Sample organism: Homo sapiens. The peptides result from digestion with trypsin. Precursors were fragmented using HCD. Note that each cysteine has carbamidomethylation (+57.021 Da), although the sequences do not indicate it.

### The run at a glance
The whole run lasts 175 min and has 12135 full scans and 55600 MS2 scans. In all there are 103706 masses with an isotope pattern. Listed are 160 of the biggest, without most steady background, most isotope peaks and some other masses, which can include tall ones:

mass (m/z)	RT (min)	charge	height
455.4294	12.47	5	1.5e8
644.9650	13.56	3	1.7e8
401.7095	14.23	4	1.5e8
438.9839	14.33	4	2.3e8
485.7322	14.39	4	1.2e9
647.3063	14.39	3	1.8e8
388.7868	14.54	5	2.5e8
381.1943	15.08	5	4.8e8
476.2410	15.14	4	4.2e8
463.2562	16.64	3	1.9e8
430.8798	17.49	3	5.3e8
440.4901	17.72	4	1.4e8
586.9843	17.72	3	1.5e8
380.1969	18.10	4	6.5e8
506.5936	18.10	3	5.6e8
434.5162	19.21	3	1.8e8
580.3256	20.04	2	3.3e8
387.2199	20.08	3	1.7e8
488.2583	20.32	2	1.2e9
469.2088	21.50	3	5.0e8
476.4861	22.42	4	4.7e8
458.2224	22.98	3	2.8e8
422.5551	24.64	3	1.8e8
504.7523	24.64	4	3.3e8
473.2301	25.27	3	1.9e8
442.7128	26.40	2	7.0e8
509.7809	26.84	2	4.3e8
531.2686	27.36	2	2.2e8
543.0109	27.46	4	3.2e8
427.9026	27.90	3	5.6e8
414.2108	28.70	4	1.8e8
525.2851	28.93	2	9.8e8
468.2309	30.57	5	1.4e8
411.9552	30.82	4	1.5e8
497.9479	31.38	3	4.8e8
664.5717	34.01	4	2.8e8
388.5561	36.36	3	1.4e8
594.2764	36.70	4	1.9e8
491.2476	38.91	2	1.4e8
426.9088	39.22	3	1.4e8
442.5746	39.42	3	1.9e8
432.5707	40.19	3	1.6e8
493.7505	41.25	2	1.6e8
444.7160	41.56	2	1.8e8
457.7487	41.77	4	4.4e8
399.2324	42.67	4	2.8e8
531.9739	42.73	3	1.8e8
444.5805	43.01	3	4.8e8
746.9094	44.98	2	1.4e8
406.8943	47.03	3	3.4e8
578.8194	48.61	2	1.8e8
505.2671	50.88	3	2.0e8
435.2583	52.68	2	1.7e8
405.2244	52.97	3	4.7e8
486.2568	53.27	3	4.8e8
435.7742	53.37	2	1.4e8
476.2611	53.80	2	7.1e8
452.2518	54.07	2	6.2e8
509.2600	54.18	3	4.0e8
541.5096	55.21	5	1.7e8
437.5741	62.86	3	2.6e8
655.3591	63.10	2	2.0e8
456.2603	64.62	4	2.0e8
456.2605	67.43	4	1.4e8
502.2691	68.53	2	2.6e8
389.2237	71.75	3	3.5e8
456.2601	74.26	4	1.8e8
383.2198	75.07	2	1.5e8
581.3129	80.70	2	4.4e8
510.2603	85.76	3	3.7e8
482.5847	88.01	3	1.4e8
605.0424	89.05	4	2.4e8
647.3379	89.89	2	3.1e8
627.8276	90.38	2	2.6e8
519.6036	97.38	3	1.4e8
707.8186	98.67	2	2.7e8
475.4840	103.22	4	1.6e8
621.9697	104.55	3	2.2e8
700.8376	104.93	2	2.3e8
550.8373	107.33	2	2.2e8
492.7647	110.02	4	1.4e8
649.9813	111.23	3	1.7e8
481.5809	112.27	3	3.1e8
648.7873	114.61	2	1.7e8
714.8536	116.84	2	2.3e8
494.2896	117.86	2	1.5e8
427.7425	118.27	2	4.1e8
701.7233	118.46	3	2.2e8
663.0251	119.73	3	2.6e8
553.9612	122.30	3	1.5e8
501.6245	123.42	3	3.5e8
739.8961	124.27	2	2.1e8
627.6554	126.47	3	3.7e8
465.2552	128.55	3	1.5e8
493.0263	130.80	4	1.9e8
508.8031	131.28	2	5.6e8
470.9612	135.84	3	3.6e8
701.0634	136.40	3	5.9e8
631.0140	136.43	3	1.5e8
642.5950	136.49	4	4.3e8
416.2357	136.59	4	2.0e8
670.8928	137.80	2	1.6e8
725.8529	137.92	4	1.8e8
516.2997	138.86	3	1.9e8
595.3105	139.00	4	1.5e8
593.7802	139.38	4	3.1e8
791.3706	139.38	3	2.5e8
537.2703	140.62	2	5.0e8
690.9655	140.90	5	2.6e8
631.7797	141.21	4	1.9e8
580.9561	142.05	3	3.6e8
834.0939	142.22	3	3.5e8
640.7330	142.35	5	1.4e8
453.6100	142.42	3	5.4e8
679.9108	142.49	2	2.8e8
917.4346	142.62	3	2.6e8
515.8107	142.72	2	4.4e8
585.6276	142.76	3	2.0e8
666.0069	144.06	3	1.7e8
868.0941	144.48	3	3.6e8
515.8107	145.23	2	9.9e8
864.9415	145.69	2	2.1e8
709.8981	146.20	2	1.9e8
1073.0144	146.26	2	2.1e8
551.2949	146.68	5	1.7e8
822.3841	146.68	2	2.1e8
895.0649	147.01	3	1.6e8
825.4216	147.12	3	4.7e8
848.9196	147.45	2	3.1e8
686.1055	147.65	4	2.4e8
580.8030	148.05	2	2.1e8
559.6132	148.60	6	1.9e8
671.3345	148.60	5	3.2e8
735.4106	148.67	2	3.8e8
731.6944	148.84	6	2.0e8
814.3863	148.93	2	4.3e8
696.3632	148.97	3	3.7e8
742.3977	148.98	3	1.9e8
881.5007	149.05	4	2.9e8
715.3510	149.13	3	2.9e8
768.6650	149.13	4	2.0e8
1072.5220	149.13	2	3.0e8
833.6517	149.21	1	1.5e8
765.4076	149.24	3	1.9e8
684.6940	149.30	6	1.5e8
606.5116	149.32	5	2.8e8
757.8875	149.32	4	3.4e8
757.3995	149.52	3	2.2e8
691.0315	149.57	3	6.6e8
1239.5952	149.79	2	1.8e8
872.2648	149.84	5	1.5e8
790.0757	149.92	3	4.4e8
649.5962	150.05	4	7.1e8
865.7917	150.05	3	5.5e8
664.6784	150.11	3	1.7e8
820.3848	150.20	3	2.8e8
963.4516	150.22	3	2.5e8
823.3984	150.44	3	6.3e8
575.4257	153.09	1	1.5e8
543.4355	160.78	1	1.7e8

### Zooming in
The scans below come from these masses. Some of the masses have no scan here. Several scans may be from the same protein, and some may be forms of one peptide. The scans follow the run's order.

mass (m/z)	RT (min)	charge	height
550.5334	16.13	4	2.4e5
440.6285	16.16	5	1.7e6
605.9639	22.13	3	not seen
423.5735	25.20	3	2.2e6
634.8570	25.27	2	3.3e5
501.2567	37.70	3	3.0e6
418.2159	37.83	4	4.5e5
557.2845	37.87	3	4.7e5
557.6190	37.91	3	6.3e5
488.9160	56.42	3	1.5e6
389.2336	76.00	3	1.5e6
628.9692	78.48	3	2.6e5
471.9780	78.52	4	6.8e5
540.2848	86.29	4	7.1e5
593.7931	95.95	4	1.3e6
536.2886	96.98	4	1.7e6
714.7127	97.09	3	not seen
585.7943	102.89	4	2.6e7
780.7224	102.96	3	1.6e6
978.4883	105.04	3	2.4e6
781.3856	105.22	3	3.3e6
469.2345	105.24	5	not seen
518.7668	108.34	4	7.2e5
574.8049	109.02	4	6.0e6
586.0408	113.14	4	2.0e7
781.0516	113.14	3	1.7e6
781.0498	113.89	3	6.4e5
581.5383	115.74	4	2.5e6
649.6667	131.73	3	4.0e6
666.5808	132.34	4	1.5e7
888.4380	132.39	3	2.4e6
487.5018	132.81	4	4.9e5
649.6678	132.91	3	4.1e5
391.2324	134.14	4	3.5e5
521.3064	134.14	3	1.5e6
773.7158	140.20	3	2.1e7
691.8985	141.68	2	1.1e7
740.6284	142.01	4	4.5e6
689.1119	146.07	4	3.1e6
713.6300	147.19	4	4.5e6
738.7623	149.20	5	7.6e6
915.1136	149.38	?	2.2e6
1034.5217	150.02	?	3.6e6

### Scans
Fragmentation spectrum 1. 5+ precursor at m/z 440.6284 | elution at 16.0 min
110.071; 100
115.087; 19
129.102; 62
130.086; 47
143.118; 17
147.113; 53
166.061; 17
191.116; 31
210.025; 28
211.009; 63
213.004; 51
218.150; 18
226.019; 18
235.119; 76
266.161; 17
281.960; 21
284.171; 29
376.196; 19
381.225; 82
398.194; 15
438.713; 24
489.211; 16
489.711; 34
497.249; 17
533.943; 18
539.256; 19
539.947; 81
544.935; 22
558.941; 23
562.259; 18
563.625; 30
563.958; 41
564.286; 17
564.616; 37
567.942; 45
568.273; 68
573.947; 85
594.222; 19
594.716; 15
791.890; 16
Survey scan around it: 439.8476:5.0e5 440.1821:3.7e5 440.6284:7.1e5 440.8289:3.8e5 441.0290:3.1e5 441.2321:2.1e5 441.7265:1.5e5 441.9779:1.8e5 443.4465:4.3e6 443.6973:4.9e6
Candidate: HSENRGPQGNQARLSSVPHK
Confidence: good
Fragment assignments:
ion	m/z
imm(H)	110.07
y1-H2O	129.10
y1-NH3	130.09
y1	147.11
y3++	191.12
y2-H2O	266.16
y2	284.17
y3	381.23
b15+++	544.94
b16+++	573.95

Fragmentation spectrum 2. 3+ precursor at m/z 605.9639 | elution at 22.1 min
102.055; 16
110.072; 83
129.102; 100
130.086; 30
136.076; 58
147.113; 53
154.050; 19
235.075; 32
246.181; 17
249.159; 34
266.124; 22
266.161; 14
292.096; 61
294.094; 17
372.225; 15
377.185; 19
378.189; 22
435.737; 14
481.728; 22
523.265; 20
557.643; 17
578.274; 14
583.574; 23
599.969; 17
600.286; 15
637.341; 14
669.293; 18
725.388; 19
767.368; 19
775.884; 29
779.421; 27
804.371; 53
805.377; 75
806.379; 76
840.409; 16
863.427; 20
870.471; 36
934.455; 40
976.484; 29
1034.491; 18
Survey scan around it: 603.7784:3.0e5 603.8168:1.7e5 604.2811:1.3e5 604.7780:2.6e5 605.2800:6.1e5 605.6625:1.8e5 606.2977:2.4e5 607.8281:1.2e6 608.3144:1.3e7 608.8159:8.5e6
Candidate: HQQSSTLGNSVVRCDK
Confidence: good
Fragment assignments:
ion	m/z
imm(H)	110.07
y1-H2O	129.10
y1-NH3	130.09
y1	147.11
b2	266.12
y4	578.27
p-H2O+++	599.97
p-NH3+++	600.29
b6	669.29
y14-NH3++	767.37
y14++	775.88
y7	863.43
y9	1034.49

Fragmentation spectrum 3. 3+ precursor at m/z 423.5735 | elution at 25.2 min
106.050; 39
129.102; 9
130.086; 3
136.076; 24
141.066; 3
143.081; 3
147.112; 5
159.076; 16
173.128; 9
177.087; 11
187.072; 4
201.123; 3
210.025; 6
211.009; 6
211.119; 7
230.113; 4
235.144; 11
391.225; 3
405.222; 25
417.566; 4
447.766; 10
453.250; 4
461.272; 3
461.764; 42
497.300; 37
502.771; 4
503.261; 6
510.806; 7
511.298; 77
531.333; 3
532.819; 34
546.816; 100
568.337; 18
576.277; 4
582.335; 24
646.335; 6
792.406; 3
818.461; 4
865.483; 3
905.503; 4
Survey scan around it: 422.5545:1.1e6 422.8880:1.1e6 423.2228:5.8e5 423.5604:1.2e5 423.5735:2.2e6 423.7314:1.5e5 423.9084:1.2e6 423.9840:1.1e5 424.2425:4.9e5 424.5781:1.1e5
Candidate: ARPRQAELVAAS
Confidence: good
Fragment assignments:
ion	m/z
y1	106.05
internal AA	143.08
y2-H2O	159.08
y2	177.09
b2-NH3	211.12
y3-H2O	230.11
b7++	405.22
p-H2O+++	417.57
b8-NH3++	453.25
b8++	461.76
b9++	511.30
b10++	546.82
b11++	582.34
b7-NH3	792.41

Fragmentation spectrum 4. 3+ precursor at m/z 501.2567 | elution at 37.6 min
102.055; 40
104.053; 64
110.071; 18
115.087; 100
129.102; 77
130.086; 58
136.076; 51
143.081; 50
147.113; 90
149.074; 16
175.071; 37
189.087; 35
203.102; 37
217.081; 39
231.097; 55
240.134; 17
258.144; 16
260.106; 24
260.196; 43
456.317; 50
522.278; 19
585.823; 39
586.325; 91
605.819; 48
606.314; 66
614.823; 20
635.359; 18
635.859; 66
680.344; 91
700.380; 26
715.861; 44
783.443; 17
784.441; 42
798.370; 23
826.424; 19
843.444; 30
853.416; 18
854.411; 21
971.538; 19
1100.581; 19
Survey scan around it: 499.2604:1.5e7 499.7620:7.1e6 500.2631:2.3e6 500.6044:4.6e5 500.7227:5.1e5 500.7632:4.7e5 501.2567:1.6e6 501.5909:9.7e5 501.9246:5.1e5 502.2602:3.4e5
Candidate: AAMQEKEEEPVIK
Confidence: firm
Fragment assignments:
ion	m/z
imm(E)	102.06
imm(M)	104.05
a2	115.09
y1-H2O	129.10
y1-NH3	130.09
b2	143.08
y1	147.11
internal EK-H2O	240.13
internal EK	258.14
internal MQ	260.11
y2	260.20
y4	456.32
y10-H2O++	605.82
y10-NH3++	606.31
y10++	614.82
y11++	680.34
y12++	715.86
y7-NH3	826.42
y7	843.44
y8	971.54
y9	1100.58

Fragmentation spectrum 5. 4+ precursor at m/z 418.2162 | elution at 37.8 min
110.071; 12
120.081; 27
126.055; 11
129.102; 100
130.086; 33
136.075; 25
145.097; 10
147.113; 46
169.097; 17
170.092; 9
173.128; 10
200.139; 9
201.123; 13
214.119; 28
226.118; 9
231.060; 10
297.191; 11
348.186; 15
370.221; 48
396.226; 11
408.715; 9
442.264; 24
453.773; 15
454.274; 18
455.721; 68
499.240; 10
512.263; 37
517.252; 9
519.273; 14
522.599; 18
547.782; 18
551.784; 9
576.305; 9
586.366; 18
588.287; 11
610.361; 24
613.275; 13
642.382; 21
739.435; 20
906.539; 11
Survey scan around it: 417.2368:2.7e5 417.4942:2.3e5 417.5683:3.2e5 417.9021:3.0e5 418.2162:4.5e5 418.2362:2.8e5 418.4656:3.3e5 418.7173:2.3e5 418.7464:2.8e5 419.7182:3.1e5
Candidate: NARFSAIYRQDSNK
Confidence: good
Fragment assignments:
ion	m/z
imm(F)	120.08
y1-H2O	129.10
y1-NH3	130.09
imm(Y)	136.08
y1	147.11
y3	348.19
y7++	455.72
y8++	512.26
y13+++	519.27
y9++	547.78

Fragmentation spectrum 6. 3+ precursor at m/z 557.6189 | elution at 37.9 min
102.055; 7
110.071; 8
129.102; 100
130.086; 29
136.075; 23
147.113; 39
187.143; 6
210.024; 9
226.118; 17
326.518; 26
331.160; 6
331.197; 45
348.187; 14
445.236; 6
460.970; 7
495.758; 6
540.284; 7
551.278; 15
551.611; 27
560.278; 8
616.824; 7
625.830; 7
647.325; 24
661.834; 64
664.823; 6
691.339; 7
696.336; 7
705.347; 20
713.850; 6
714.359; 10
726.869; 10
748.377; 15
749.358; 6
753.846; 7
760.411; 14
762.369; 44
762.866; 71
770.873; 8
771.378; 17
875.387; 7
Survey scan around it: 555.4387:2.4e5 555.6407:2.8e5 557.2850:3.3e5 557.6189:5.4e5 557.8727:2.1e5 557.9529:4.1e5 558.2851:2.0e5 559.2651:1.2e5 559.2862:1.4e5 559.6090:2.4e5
Candidate: NARFSAIYRQDSNK at M+1
Confidence: firm
Fragment assignments:
ion	m/z
y1-H2O	129.10
y1-NH3	130.09
imm(Y)	136.08
y1	147.11
y3-NH3	331.16
y3	348.19
p-H2O+++	551.28
p-NH3+++	551.61
b6	647.33
b11++	661.83
b12-H2O++	696.34
b12++	705.35
b7	760.41
b13++	762.37
b13++ iso1	762.87

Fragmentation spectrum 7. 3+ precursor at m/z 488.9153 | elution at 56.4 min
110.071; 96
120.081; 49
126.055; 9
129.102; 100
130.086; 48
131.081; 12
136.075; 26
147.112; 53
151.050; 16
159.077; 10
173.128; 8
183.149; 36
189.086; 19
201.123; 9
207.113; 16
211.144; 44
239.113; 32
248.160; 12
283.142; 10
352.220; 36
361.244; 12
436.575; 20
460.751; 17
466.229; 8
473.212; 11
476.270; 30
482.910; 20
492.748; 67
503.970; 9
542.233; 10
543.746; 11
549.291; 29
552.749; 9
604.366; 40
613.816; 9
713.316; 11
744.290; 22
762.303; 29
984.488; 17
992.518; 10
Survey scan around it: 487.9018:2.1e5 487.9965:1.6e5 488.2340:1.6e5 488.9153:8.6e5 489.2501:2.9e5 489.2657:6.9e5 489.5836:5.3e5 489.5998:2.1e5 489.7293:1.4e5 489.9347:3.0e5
Candidate: HTSFSSDVKDLTK
Confidence: firm
Fragment assignments:
ion	m/z
imm(H)	110.07
imm(F)	120.08
y1-H2O	129.10
y1-NH3	130.09
y1	147.11
internal TS	189.09
b2	239.11
y2	248.16
y6++	352.22
y3	361.24
b4	473.21
y4	476.27
p-H2O+++	482.91
b5-H2O	542.23
b10-H2O++	543.75
b10++	552.75
y5	604.37
y11++	613.82
b7-H2O	744.29
b7	762.30
y9	992.52

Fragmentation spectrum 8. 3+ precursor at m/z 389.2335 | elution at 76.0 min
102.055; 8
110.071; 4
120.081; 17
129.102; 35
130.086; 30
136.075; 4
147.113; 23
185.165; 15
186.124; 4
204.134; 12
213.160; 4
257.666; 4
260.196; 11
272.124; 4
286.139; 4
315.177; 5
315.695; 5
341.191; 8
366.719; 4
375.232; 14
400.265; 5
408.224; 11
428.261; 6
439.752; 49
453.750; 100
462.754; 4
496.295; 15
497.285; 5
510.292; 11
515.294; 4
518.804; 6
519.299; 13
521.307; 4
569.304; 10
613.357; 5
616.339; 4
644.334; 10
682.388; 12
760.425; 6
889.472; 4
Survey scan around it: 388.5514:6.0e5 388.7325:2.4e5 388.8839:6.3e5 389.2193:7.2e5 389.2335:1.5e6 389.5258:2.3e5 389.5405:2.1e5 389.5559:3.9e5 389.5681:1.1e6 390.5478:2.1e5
Candidate: VRRFAFELK
Confidence: good
Fragment assignments:
ion	m/z
imm(E)	102.06
b2-NH3++	120.08
y1-H2O	129.10
y1-NH3	130.09
y1	147.11
y2	260.20
b5++	315.70
b7++	453.75
b8++	510.29
b5-NH3	613.36
b6-NH3	760.43
b7-NH3	889.47

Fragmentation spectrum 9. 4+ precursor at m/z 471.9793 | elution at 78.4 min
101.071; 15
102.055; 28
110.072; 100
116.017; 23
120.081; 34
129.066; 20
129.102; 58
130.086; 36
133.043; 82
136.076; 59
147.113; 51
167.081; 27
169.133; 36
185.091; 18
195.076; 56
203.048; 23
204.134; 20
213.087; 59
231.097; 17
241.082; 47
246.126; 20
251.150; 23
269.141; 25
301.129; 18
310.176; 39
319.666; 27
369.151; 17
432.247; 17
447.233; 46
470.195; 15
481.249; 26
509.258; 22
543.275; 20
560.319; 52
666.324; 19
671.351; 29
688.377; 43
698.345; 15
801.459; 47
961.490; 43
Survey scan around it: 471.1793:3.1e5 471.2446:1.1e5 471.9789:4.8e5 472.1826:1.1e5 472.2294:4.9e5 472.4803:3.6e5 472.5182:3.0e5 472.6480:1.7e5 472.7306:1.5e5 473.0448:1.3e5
Candidate: EETGSHSPVCLQLHYK
Confidence: firm
Fragment assignments:
ion	m/z
imm(Q)	101.07
a1	102.06
imm(H)	110.07
y1-H2O	129.10
y1-NH3	130.09
imm(C(cam))	133.04
imm(Y)	136.08
y1	147.11
internal SP-H2O	167.08
internal SP	185.09
a2	231.10
b2-H2O	241.08
internal LH	251.15
internal HY	301.13
y2	310.18
internal GSHS	369.15
y3	447.23
y7++	481.25
y13+++	509.26
y4	560.32
y5-NH3	671.35
y5	688.38
y6	801.46
y7	961.49

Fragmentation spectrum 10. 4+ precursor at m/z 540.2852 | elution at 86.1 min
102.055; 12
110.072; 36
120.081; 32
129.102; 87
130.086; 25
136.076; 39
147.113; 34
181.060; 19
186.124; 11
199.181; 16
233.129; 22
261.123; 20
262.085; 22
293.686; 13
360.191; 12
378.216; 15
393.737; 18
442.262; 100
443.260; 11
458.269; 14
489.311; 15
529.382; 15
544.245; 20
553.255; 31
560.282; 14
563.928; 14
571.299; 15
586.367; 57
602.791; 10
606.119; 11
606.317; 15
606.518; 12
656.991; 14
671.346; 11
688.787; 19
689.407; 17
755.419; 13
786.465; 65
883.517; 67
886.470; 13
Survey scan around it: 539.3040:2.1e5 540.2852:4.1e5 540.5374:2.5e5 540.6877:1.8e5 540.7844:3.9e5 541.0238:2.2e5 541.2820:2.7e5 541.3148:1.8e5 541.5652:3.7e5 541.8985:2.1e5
Candidate: NM[Oxidation]QTSGRLSNVAPPCILRK
Confidence: good
Fragment assignments:
ion	m/z
y1-H2O	129.10
y1-NH3	130.09
y1	147.11
b2	262.09
y6++	393.74
y7++	442.26
y4	529.38
b10-H2O++	544.25
b10++	553.26
b11++	602.79
b18+++	671.35
y5	689.41
y6	786.47
y7	883.52

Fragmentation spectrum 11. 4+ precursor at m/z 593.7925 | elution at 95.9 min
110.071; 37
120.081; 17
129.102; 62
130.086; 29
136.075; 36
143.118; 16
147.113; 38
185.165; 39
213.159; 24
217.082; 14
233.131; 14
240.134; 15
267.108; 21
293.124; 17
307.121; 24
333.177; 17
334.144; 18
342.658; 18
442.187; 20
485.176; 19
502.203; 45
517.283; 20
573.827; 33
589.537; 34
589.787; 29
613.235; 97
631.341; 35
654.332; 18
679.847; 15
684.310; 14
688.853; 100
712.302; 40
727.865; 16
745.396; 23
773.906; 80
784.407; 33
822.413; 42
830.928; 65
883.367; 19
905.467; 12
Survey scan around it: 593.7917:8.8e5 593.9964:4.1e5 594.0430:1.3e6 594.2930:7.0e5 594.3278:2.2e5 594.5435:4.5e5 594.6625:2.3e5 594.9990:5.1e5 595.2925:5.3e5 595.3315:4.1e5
Candidate: HEW[Dioxidation]QVNGLDDIKDRSTLGEK
Confidence: good
Fragment assignments:
ion	m/z
imm(H)	110.07
y1-H2O	129.10
y1-NH3	130.09
y1	147.11
b2	267.11
b4++	307.12
y3	333.18
b7++	442.19
b3	485.18
y9++	517.28
y10++	573.83
p-NH3++++	589.54
p-NH3++++ iso1	589.79
b4	613.24
y11++	631.34
y12-H2O++	679.85
a5	684.31
y12++	688.85
b5	712.30
y13++	745.40
y14++	773.91
y15-NH3++	822.41
y15++	830.93
b7	883.37
y8	905.47

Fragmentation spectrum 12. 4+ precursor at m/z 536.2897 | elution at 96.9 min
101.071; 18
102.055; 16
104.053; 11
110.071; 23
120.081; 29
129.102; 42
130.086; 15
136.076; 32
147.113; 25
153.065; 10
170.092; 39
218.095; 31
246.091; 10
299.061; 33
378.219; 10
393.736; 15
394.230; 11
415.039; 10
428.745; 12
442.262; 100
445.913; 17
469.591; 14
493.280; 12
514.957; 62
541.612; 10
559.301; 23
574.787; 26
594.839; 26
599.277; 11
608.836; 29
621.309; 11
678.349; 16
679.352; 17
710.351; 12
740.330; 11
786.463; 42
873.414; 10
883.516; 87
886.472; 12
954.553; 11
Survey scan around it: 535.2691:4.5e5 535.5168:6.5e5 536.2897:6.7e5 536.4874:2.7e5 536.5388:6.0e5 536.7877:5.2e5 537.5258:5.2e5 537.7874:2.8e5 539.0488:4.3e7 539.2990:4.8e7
Relative to scan 10, this peptide measures about 15.98 Da lighter. Shared peaks include scan 10's y1, y6, y6++, y7 and y7++.
Candidate: NMQTSGRLSNVAPPCILRK
Confidence: good
Fragment assignments:
ion	m/z
imm(Q)	101.07
imm(M)	104.05
y1-H2O	129.10
y1-NH3	130.09
y1	147.11
a2	218.10
b2	246.09
y6++	393.74
y7++	442.26
b12-H2O++	621.31
y6	786.46
y7	883.52
y8	954.55

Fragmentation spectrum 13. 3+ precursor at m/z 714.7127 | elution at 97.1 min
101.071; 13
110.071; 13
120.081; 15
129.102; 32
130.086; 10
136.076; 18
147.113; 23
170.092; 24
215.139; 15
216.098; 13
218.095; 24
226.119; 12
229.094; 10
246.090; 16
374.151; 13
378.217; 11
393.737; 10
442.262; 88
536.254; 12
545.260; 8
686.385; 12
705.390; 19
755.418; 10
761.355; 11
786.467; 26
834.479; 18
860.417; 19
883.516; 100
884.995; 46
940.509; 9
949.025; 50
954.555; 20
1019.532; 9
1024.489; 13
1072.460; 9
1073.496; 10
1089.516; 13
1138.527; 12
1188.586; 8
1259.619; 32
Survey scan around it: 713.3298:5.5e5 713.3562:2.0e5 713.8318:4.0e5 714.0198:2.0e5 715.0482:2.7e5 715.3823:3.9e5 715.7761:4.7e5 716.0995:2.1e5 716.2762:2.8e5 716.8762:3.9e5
Same neutral mass as scan 12, in a different charge state and at about the same time. Recurring here: that scan's b2, y1, y6, y6++, y7, y7++ and y8.
Candidate: NMQTSGRLSNVAPPCILRK
Confidence: good
Fragment assignments:
ion	m/z
imm(Q)	101.07
y1-H2O	129.10
y1-NH3	130.09
y1	147.11
a2	218.10
b2	246.09
b3	374.15
y6++	393.74
y7++	442.26
b10-H2O++	536.25
b10++	545.26
y6	786.47
y15++	834.48
y7	883.52
y16++	885.00
y17-NH3++	940.51
y17++	949.03
y8	954.56
b10	1089.52
b11	1188.59
b12	1259.62

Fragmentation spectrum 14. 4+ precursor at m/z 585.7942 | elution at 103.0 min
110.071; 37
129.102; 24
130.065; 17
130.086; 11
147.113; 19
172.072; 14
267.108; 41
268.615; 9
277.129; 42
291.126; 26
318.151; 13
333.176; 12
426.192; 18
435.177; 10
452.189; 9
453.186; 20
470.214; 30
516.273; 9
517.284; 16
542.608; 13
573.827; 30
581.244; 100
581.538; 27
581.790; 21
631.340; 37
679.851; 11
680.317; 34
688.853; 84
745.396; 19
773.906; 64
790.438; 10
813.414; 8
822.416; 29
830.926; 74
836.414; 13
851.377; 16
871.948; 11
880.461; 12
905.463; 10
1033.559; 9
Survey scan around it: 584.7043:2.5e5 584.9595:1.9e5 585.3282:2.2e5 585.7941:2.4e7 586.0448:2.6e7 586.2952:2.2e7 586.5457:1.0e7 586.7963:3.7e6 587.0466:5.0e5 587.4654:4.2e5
Against scan 11, this peptide measures about 31.99 Da lighter. Recurring here: that scan's y8, y9++, y10++, y11++, y12++, y13++, y14++ and y15++. Moved by the same mass, divided by the ion's charge: that scan's b3 to 453.19, b4 to 581.24, b4++ to 291.13, b5 to 680.32, b7 to 851.38.
Candidate: HEWQVNGLDDIKDRSTLGEK
Confidence: firm
Fragment assignments:
ion	m/z
imm(H)	110.07
y1-H2O	129.10
y1-NH3	130.09
y1	147.11
internal NG	172.07
b2	267.11
b4++	291.13
y3	333.18
b7++	426.19
b3-H2O	435.18
b3	453.19
y14+++	516.27
y9++	517.28
y10++	573.83
b4	581.24
p-NH3++++	581.54
p-NH3++++ iso1	581.79
y11++	631.34
y12-H2O++	679.85
b5	680.32
y12++	688.85
y13++	745.40
y14++	773.91
y7	790.44
y15-NH3++	822.42
y15++	830.93
b7	851.38
y16-NH3++	871.95
y16++	880.46
y8	905.46
y9	1033.56

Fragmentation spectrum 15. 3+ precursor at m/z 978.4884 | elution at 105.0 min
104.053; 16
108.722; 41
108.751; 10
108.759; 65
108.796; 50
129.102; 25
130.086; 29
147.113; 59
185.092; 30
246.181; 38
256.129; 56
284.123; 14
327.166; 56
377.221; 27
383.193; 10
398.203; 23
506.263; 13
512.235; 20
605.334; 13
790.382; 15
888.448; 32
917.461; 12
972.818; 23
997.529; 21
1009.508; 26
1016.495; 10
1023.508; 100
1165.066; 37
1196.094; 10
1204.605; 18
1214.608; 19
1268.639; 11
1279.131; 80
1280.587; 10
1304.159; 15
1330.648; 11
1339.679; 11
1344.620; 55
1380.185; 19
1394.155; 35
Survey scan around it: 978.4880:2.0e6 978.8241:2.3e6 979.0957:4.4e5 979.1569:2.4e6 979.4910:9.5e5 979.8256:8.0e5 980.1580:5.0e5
Candidate: [Acetyl]-AAAAAQGGGGGEPRRTEGVGPGVPGEVEMVK
Confidence: good
Fragment assignments:
ion	m/z
imm(M)	104.05
y1-H2O	129.10
y1-NH3	130.09
y1	147.11
b2	185.09
y2	246.18
b3	256.13
internal GEP	284.12
b4	327.17
y3	377.22
internal VPGE	383.19
b5	398.20
y4	506.26
internal PGEVE	512.24
y5	605.33
b17++	790.38
y8	888.45
p-NH3+++	972.82
y19++	997.53
b23++	1023.51
b26++	1165.07
y25-NH3++	1196.09
y25++	1204.61
b27++	1214.61
y26++	1268.64
b28++	1279.13
y27++	1304.16
y28++	1339.68

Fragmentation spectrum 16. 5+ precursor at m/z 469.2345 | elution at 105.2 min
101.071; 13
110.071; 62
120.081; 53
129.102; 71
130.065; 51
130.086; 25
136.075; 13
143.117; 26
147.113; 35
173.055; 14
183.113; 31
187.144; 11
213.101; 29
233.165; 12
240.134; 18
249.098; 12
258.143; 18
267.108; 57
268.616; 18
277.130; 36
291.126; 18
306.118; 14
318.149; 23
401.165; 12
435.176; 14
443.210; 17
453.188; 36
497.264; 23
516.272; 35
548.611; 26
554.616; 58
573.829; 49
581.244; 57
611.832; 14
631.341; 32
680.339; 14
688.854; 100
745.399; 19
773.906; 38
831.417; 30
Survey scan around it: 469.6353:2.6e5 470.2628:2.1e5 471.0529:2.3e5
Candidate: HEWQVN[Deamidated]GLDDIKDRSTLGEK at M+1
Confidence: good
Fragment assignments:
ion	m/z
imm(Q)	101.07
imm(H)	110.07
y1-H2O	129.10
y1-NH3	130.09
y1	147.11
internal N[Deamidated]G	173.06
b2-H2O	249.10
y2-H2O	258.14
b2	267.11
b4++	291.13
internal N[Deamidated]GLD	401.17
b3-H2O	435.18
b3	453.19
y13+++	497.26
y14+++	516.27
y15+++	554.62
y10++	573.83
b4	581.24
y11++	631.34
y12-NH3++	680.34
y12++	688.85
y13++	745.40
y14++	773.91
y15++	831.42

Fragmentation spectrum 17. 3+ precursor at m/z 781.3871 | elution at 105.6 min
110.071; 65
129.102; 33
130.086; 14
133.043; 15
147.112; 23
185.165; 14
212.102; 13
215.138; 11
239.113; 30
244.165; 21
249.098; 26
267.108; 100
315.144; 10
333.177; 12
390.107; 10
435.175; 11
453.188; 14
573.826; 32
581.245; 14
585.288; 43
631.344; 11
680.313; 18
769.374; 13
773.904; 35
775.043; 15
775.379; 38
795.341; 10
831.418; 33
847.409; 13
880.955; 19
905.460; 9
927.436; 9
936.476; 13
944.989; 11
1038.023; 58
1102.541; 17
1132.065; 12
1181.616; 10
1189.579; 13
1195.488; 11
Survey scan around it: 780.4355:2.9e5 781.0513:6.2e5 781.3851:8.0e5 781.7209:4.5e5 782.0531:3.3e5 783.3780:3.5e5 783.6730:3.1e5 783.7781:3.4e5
Candidate: HEWQVN[Deamidated]GLDDIKDRSTLGEK at M+1
Confidence: good
Fragment assignments:
ion	m/z
imm(H)	110.07
y1-H2O	129.10
y1-NH3	130.09
y1	147.11
internal TL	215.14
a2	239.11
b2-H2O	249.10
b2	267.11
internal WQ	315.14
y3	333.18
b3-H2O	435.18
b3	453.19
y10++	573.83
b4	581.25
y11++	631.34
b5	680.31
y14++	773.90
p-H2O+++	775.04
p-NH3+++	775.38
b6	795.34
y15++	831.42
y16++	880.96
y8	905.46
y17-NH3++	936.48
y17++	944.99
y18++	1038.02
y19++	1102.54
b10	1195.49

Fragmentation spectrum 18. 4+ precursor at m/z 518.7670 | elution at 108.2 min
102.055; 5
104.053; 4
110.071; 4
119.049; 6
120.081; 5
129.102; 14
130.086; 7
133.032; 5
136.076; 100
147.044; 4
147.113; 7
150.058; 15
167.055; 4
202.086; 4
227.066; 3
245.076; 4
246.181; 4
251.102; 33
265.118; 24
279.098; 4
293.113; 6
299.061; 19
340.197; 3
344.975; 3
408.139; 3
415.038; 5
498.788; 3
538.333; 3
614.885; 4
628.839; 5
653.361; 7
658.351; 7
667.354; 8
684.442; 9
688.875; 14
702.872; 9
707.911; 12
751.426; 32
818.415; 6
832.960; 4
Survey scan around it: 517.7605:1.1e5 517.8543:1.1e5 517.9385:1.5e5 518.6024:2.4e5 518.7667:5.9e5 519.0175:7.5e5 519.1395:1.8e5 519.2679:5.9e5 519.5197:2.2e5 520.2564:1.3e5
Candidate: YEDYSGEFRQLPNKVVK
Confidence: firm
Fragment assignments:
ion	m/z
imm(E)	102.06
imm(F)	120.08
y1-H2O	129.10
y1-NH3	130.09
imm(Y)	136.08
y1	147.11
internal ED-H2O	227.07
internal ED	245.08
y2	246.18
internal YS	251.10
a2	265.12
internal DY	279.10
b2	293.11
internal PNK	340.20
b3	408.14
internal PNKVV	538.33
y10++	614.89
y6	684.44
y12++	707.91
y13++	751.43
y14++	832.96

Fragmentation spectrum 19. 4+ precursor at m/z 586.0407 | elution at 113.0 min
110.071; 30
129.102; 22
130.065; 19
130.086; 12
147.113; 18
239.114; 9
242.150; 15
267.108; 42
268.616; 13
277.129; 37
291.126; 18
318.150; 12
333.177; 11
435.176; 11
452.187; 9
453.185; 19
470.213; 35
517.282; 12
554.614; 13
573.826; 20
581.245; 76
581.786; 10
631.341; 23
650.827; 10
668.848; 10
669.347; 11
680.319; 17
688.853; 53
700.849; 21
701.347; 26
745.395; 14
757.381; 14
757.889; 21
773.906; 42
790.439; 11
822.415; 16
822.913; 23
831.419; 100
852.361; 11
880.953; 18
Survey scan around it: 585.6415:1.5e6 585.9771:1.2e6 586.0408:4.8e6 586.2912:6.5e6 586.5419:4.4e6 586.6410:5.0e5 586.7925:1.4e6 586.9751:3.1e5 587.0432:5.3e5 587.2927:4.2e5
Relative to scan 14, this peptide measures about 0.99 Da heavier. Recurring here: scan 14's y3, y7, y9++, y10++, y11++, y12++, y13++ and y14++. Moved by the same mass, divided by the ion's charge: scan 14's b7 to 852.36, y15++ to 831.42, y16++ to 880.95.
Candidate: HEWQVN[Deamidated]GLDDIKDRSTLGEK
Confidence: firm
Fragment assignments:
ion	m/z
imm(H)	110.07
y1-H2O	129.10
y1-NH3	130.09
y1	147.11
a2	239.11
b2	267.11
b4++	291.13
y3	333.18
b3-H2O	435.18
b3	453.19
y9++	517.28
y15+++	554.61
y10++	573.83
b4	581.25
p-NH3++++	581.79
y11++	631.34
b5	680.32
y12++	688.85
y13++	745.40
y14++	773.91
y7	790.44
y15-H2O++	822.42
y15-NH3++	822.91
y15++	831.42
b7	852.36
y16++	880.95

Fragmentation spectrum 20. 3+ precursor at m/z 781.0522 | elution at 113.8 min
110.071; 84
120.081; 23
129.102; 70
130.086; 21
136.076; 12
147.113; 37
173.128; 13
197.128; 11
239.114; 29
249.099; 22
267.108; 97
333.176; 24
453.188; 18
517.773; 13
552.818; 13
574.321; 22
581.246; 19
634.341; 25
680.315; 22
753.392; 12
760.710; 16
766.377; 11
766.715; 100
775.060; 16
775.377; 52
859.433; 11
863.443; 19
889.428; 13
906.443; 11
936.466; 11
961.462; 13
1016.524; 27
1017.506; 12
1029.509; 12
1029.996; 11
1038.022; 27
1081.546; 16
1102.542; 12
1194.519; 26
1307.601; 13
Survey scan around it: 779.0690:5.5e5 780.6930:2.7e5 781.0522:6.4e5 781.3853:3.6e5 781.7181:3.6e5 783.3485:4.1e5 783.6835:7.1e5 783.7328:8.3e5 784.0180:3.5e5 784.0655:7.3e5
Same neutral mass as scan 19, in a different charge state. A modification may sit on another residue here, which would move the fragments between the two sites. Shared peaks include scan 19's b2, b3, b4, b5, y1 and y3.
Candidate: HEWQVNGLDDIKDR[Deamidated]STLGEK
Confidence: good
Fragment assignments:
ion	m/z
imm(H)	110.07
y1-H2O	129.10
y1-NH3	130.09
y1	147.11
a2	239.11
b2-H2O	249.10
b2	267.11
y3	333.18
b3	453.19
y9++	517.77
y10++	574.32
b4	581.25
y6	634.34
b5	680.32
p-NH3+++	775.38
y8-NH3	889.43
y17-NH3++	936.47
y18-NH3++	1029.51
y18++	1038.02
y19++	1102.54
b10	1194.52
b11	1307.60

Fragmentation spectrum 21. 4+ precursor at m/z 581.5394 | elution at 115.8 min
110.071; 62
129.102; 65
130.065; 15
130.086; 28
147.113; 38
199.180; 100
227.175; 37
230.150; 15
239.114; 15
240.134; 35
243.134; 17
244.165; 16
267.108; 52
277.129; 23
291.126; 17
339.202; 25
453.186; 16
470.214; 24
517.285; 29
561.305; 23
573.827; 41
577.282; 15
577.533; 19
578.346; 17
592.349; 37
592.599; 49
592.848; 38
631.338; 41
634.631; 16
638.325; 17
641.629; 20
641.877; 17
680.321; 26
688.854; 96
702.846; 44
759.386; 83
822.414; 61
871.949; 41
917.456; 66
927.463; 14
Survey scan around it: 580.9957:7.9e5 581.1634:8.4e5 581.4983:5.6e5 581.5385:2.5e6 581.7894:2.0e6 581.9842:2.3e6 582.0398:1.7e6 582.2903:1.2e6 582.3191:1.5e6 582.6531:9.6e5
Candidate: HEWQVN[Ammonia-loss]GLDDIKDRSTLGEK
Confidence: tentative
Fragment assignments:
ion	m/z
imm(H)	110.07
y1-H2O	129.10
y1-NH3	130.09
y1	147.11
a2	239.11
b2	267.11
b4++	291.13
b3	453.19
y9++	517.29
y10++	573.83
p-NH3++++	577.28
p-NH3++++ iso1	577.53
y11++	631.34
y12++	688.85
y15++	822.41
y16++	871.95
y17-NH3++	927.46

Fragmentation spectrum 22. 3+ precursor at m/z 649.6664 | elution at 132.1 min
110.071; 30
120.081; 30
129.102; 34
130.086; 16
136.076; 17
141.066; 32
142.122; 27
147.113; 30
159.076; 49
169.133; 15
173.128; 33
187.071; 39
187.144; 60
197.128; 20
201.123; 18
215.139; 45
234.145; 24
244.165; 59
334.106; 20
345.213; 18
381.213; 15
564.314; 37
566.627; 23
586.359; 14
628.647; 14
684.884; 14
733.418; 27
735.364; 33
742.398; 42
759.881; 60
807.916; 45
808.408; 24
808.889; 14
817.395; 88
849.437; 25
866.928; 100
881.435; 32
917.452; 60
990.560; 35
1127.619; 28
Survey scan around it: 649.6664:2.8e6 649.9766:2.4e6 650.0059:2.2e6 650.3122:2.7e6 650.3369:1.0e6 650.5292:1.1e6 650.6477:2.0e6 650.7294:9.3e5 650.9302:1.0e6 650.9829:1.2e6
Candidate: LTVDGLEKERDFYFSK
Confidence: good
Fragment assignments:
ion	m/z
imm(F)	120.08
y1-H2O	129.10
y1-NH3	130.09
imm(Y)	136.08
y1	147.11
internal TV-CO	173.13
a2	187.14
b2-H2O	197.13
internal TV	201.12
b2	215.14
y2	234.15
y3	381.21
y12++	759.88
y13-NH3++	808.89
y13++	817.40
y14++	866.93
y15++	917.45

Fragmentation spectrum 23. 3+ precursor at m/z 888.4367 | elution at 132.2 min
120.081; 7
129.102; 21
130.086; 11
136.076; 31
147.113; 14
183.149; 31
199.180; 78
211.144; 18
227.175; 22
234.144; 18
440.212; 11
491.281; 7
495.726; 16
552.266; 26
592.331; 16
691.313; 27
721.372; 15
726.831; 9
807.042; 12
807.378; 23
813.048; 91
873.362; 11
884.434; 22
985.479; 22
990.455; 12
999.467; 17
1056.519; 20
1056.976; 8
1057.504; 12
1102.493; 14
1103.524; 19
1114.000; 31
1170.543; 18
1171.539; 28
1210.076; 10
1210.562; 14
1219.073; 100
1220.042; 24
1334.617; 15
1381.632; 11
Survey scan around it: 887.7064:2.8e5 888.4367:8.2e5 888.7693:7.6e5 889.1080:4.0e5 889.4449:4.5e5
Candidate: LLPLNDCRYALYDATYETKESK
Confidence: firm
Fragment assignments:
ion	m/z
y1-H2O	129.10
y1-NH3	130.09
imm(Y)	136.08
y1	147.11
internal LP-CO	183.15
a2	199.18
internal LP	211.14
b2	227.18
y2	234.14
internal PLND	440.21
y4	491.28
y5	592.33
y6	721.37
y20+++	813.05
y7	884.43
y8	985.48
y16-H2O++	990.46
y16++	999.47
y9	1056.52
y17++	1056.98
y18++	1114.00
y19++	1170.54
y10	1171.54
y20-NH3++	1210.56
y20++	1219.07
y11	1334.62

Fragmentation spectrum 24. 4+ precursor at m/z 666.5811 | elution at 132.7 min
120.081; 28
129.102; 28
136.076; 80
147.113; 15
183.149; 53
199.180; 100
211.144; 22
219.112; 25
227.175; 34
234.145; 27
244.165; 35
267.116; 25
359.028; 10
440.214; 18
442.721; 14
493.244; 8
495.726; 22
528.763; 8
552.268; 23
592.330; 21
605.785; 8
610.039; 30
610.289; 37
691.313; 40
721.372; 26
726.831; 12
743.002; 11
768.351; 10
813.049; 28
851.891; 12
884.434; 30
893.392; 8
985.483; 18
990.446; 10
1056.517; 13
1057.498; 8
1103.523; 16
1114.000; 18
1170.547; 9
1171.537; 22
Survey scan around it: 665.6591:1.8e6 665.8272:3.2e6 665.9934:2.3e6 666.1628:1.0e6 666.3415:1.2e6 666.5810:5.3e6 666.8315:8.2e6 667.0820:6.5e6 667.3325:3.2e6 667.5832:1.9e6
Same neutral mass as scan 23, at another charge and at about the same time. The peaks in common include that scan's y6, y7, y8, y9, y10, y18++, y19++ and y20+++.
Candidate: LLPLNDCRYALYDATYETKESK
Confidence: firm
Fragment assignments:
ion	m/z
y1-H2O	129.10
imm(Y)	136.08
y1	147.11
internal LP-CO	183.15
a2	199.18
internal LP	211.14
b2	227.18
y2	234.15
internal PLND	440.21
y7++	442.72
y8++	493.24
y9++	528.76
y5	592.33
y20++++	610.04
y20++++ iso1	610.29
y6	721.37
y18+++	743.00
y20+++	813.05
y7	884.43
y8	985.48
y9	1056.52
y18++	1114.00
y19++	1170.55
y10	1171.54

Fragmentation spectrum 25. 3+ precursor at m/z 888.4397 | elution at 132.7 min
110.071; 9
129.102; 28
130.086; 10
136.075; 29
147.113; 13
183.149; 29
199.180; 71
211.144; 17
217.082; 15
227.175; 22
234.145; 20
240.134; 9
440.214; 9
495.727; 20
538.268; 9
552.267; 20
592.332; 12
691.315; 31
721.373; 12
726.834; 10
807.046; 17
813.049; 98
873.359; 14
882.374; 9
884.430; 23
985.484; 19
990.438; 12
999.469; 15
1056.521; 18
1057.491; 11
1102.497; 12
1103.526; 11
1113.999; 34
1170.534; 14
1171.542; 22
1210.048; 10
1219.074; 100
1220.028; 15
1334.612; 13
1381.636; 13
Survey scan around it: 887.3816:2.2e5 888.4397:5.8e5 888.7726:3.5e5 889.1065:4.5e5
Same neutral mass as scan 24, at another charge and at about the same time. The peaks in common include scan 24's y6, y7, y8, y9, y10, y18++, y19++ and y20+++.
Candidate: LLPLNDCRYALYDATYETKESK
Confidence: firm
Fragment assignments:
ion	m/z
y1-H2O	129.10
y1-NH3	130.09
imm(Y)	136.08
y1	147.11
internal LP-CO	183.15
a2	199.18
internal LP	211.14
internal ES	217.08
b2	227.18
y2	234.15
internal PLND	440.21
y5	592.33
y6	721.37
y20+++	813.05
y7	884.43
y8	985.48
y16++	999.47
y9	1056.52
y18++	1114.00
y19++	1170.53
y10	1171.54
y20++	1219.07
y11	1334.61

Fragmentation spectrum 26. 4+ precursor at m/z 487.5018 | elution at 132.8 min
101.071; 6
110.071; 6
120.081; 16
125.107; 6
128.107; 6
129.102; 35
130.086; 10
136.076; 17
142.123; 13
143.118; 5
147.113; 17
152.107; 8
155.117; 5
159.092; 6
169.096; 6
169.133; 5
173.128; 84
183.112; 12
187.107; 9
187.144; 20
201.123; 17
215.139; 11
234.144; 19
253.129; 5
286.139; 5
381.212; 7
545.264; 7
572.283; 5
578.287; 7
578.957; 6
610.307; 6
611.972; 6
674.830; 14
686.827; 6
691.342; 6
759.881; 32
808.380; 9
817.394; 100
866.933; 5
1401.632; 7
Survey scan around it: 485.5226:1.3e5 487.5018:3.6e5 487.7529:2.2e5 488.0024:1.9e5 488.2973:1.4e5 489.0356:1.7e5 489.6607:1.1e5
The same neutral mass as scan 22, in a different charge state. Recurring here: scan 22's b2, y1, y2, y3, y12++, y13++ and y14++.
Candidate: LTVDGLEKERDFYFSK
Confidence: firm
Fragment assignments:
ion	m/z
imm(F)	120.08
y1-H2O	129.10
y1-NH3	130.09
imm(Y)	136.08
y1	147.11
internal TV-CO	173.13
internal TV-H2O	183.11
a2	187.14
internal TV	201.12
b2	215.14
y2	234.14
internal DGL	286.14
y3	381.21
y13+++	545.26
y14+++	578.29
y9++	610.31
y15+++	611.97
y10++	674.83
y5	691.34
y12++	759.88
y13++	817.39
y14++	866.93

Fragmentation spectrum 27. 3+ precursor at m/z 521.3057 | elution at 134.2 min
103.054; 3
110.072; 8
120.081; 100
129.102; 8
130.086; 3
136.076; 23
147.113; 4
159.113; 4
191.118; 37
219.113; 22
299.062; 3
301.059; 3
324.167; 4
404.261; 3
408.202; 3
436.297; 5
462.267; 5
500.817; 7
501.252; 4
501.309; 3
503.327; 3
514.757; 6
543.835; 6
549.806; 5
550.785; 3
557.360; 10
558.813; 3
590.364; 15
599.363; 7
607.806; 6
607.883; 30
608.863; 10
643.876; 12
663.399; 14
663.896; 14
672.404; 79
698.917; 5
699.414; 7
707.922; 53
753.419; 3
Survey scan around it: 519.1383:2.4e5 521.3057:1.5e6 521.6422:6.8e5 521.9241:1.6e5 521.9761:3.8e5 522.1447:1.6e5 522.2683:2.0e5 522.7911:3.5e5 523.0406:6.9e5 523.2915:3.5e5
Candidate: FAETIETVLRRVK
Confidence: firm
Fragment assignments:
ion	m/z
imm(F)	120.08
y1-H2O	129.10
y1-NH3	130.09
y1	147.11
a2	191.12
b2	219.11
y7++	436.30
y8++	500.82
y9++	557.36
y10++	607.88
y11-H2O++	663.40
y11-NH3++	663.90
y11++	672.40
y12-H2O++	698.92
y12-NH3++	699.41
y12++	707.92

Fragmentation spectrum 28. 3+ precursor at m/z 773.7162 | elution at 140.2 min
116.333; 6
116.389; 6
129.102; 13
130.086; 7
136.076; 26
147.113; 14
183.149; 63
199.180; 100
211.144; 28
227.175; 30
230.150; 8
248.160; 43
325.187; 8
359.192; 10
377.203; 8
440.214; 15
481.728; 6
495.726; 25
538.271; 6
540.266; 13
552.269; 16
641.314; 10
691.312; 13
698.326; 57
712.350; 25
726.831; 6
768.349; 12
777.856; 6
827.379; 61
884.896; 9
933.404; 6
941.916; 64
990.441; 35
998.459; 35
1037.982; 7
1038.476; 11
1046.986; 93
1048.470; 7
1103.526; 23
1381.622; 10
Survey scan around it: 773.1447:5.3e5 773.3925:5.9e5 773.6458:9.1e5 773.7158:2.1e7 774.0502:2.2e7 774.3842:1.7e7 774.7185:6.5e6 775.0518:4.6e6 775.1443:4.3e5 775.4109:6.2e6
Against scan 23, the neutral mass is about 344.16 Da lighter. The peaks in common include scan 23's b2 and y1. Shifted by that mass: that scan's y6 to 377.20 (y3 here), y7 to 540.27 (y4 here), y8 to 641.31 (y5 here), y9 to 712.35 (y6 here), y10 to 827.38 (y7 here).
Candidate: LLPLNDCRYALYDATYETK
Confidence: firm
Fragment assignments:
ion	m/z
y1-H2O	129.10
y1-NH3	130.09
imm(Y)	136.08
y1	147.11
internal LP-CO	183.15
a2	199.18
internal LP	211.14
b2	227.18
y2-H2O	230.15
y2	248.16
internal PLN	325.19
y3-H2O	359.19
y3	377.20
internal PLND	440.21
y8++	495.73
y4	540.27
y9++	552.27
y5	641.31
y17+++	698.33
y6	712.35
y7	827.38
y14++	884.90
y15-NH3++	933.40
y15++	941.92
y8	990.44
y16++	998.46
y17-H2O++	1037.98
y17-NH3++	1038.48
y17++	1046.99
y9	1103.53

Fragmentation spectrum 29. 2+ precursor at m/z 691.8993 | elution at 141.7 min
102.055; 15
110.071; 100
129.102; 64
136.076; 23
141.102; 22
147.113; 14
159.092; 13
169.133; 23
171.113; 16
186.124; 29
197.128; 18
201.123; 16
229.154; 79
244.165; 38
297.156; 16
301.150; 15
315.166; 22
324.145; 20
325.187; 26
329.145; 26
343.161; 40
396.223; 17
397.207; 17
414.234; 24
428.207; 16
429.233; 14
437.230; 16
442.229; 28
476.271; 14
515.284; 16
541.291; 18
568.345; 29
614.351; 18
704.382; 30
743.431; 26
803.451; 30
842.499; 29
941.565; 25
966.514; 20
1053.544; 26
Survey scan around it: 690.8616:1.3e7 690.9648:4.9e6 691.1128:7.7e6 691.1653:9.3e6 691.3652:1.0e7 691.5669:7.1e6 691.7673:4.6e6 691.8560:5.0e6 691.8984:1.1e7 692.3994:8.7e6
Candidate: LGGN[Deamidated]VVVSLEGKPL
Confidence: good
Fragment assignments:
ion	m/z
imm(E)	102.06
b2	171.11
y2	229.15
a4	315.17
internal GGN[Deamidated]V	329.15
b4	343.16
a5	414.23
internal VSLE	429.23
b5	442.23
y7	743.43
y8	842.50
y9	941.57

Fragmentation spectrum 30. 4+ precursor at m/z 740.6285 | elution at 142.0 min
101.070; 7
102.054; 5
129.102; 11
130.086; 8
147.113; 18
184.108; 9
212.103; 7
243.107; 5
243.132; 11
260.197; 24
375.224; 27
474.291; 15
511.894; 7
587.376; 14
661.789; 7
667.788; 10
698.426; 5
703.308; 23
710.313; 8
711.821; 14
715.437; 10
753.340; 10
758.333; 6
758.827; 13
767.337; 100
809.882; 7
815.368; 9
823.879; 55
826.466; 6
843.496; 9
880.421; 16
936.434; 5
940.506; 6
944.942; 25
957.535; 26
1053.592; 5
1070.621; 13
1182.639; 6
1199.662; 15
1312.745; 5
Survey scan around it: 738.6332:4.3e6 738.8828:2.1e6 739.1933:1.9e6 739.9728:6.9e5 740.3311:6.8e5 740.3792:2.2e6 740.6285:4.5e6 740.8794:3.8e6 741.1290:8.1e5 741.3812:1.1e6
Candidate: NPPSARN[Deamidated]GGHETDAQILELNQQLVDLK at M+1
Confidence: good
Fragment assignments:
ion	m/z
imm(Q)	101.07
imm(E)	102.05
y1-H2O	129.10
y1-NH3	130.09
y1	147.11
a2	184.11
b2	212.10
internal NQ	243.11
internal LE	243.13
y2	260.20
y3	375.22
y4	474.29
b15+++	511.89
y5	587.38
b13++	667.79
b14++	703.31
y6	715.44
b15-H2O++	758.33
b15-NH3++	758.83
b15++	767.34
b16-NH3++	815.37
b16++	823.88
y7-NH3	826.47
y7	843.50
b17++	880.42
b18-NH3++	936.43
y8-NH3	940.51
b18++	944.94
y8	957.54
y9-NH3	1053.59
y9	1070.62
y10-NH3	1182.64
y10	1199.66
y11	1312.75

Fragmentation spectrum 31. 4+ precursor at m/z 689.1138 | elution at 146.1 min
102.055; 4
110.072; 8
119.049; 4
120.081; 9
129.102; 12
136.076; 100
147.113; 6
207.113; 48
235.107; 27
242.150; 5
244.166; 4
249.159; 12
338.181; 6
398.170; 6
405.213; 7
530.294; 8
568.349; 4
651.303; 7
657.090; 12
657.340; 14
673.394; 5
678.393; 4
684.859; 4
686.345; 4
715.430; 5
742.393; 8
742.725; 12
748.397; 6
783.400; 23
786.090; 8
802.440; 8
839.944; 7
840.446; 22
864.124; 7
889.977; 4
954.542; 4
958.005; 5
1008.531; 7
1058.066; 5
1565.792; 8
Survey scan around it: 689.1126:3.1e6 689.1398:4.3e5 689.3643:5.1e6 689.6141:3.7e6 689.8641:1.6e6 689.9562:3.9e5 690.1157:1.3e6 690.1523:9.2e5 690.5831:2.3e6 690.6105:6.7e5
Candidate: YAYIQVTHVIPFFDEKELQERK
Confidence: firm
Fragment assignments:
ion	m/z
imm(E)	102.06
imm(H)	110.07
imm(F)	120.08
y1-H2O	129.10
imm(Y)	136.08
y1	147.11
a2	207.11
b2	235.11
internal IQ	242.15
internal VTH	338.18
b3	398.17
internal YIQ	405.21
y8++	530.29
y5	673.39
p-NH3++++	684.86
y18+++	748.40
y12++	783.40
y19+++	786.09
y6	802.44
y13++	839.94
y20+++	840.45
y21+++	864.12
y15++	958.01
y16++	1008.53
y17++	1058.07
y12	1565.79

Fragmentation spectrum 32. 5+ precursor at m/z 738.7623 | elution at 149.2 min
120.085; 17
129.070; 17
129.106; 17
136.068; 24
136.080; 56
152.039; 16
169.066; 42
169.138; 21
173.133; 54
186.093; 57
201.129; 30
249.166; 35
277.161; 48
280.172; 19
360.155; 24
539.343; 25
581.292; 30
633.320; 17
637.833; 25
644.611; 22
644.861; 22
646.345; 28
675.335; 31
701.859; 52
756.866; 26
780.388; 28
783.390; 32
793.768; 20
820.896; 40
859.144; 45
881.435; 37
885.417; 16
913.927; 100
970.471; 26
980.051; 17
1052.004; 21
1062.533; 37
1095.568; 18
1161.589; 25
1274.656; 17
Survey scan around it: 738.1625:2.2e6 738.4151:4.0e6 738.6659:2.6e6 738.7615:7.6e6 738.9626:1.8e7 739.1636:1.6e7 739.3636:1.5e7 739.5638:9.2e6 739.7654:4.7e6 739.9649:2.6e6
Candidate: GQPFDVGPRYTQLQYIGEGAYGMVSSAYDHVRK
Confidence: good
Fragment assignments:
ion	m/z
internal PFD	360.16
y4	539.34
y12++	675.34
y13++	756.87
y15++	820.90
y16++	885.42
y17++	913.93
y18++	970.47
y19++	1052.00
y9	1062.53

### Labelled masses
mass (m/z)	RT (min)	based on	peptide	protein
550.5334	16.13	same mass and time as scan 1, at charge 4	HSENRGPQGNQARLSSVPHK	ATG2B
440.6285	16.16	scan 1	HSENRGPQGNQARLSSVPHK	ATG2B
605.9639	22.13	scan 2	HQQSSTLGNSVVRCDK	DOCK9
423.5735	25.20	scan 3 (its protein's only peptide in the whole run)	ARPRQAELVAAS	CHMP6 (rests on one peptide)
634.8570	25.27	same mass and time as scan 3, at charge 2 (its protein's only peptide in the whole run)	ARPRQAELVAAS	CHMP6 (rests on one peptide)
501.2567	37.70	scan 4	AAMQEKEEEPVIK	ATG2B
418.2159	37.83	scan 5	NARFSAIYRQDSNK	DOCK9
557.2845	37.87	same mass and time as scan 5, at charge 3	NARFSAIYRQDSNK	DOCK9
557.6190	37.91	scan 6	NARFSAIYRQDSNK at M+1	DOCK9
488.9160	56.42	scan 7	HTSFSSDVKDLTK	DOCK9
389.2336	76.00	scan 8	VRRFAFELK	DOCK9
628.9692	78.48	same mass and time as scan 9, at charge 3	EETGSHSPVCLQLHYK	ATG2B
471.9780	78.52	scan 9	EETGSHSPVCLQLHYK	ATG2B
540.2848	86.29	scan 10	NM[Oxidation]QTSGRLSNVAPPCILRK	MAPRE3
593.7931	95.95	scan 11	HEW[Dioxidation]QVNGLDDIKDRSTLGEK	CFL2
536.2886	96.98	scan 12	NMQTSGRLSNVAPPCILRK	MAPRE3
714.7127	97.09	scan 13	NMQTSGRLSNVAPPCILRK	MAPRE3
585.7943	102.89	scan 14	HEWQVNGLDDIKDRSTLGEK	CFL2
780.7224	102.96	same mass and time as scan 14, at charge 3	HEWQVNGLDDIKDRSTLGEK	CFL2
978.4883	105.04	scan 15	[Acetyl]-AAAAAQGGGGGEPRRTEGVGPGVPGEVEMVK	MAPK3
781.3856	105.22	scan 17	HEWQVN[Deamidated]GLDDIKDRSTLGEK at M+1	CFL2
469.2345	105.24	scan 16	HEWQVN[Deamidated]GLDDIKDRSTLGEK at M+1	CFL2
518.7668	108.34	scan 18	YEDYSGEFRQLPNKVVK	DOCK9
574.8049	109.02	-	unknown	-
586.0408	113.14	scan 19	HEWQVN[Deamidated]GLDDIKDRSTLGEK	CFL2
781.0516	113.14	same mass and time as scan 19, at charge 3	HEWQVN[Deamidated]GLDDIKDRSTLGEK	CFL2
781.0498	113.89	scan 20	HEWQVNGLDDIKDR[Deamidated]STLGEK	CFL2
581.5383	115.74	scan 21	HEWQVN[Ammonia-loss]GLDDIKDRSTLGEK (only a guess)	CFL2, if the peptide is right
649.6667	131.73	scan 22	LTVDGLEKERDFYFSK	MAPRE3
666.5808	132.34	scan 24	LLPLNDCRYALYDATYETKESK	CFL2
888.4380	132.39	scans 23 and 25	LLPLNDCRYALYDATYETKESK	CFL2
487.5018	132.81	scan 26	LTVDGLEKERDFYFSK	MAPRE3
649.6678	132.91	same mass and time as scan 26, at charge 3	LTVDGLEKERDFYFSK	MAPRE3
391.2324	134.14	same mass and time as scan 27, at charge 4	FAETIETVLRRVK	ATG2B
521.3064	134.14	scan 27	FAETIETVLRRVK	ATG2B
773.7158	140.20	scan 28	LLPLNDCRYALYDATYETK	CFL2
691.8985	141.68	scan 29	LGGN[Deamidated]VVVSLEGKPL	CFL2
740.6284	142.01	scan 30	NPPSARN[Deamidated]GGHETDAQILELNQQLVDLK at M+1	MAPRE3
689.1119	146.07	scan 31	YAYIQVTHVIPFFDEKELQERK	DOCK9
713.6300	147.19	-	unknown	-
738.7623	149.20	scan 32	GQPFDVGPRYTQLQYIGEGAYGMVSSAYDHVRK	MAPK3
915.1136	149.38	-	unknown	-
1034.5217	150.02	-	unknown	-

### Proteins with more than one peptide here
- Scans 1, 4, 9 and 27: 4 peptides of Autophagy-related protein 2 homolog B (ATG2B, Q96BY7). These scans cover residues 153-165, 635-670 and 1499-1511 of its 2078 residues.
- Scans 2, 5, 6, 7, 8, 18 and 31: 6 peptides of Dedicator of cytokinesis protein 9 (DOCK9, Q9BZ29). These scans cover residues 128-144, 244-252, 543-556, 1279-1294, 1562-1574 and 1863-1884 of its 2069 residues.
- Scans 10, 12, 13, 22, 26 and 30: 3 peptides of Microtubule-associated protein RP/EB family member 3 (MAPRE3, Q9UPY8). These scans cover residues 168-229 of its 281 residues.
- Scans 11, 14, 16, 17, 19, 20, 23, 24, 25, 28 and 29: 4 peptides of Cofilin-2 (CFL2, Q9Y281). These scans cover residues 74-95 and 133-166 of its 166 residues. Scan 21 may belong here too.
- Scans 15 and 32: 2 peptides of Mitogen-activated protein kinase 3 (MAPK3, P27361). These scans cover residues 2-65 of its 379 residues.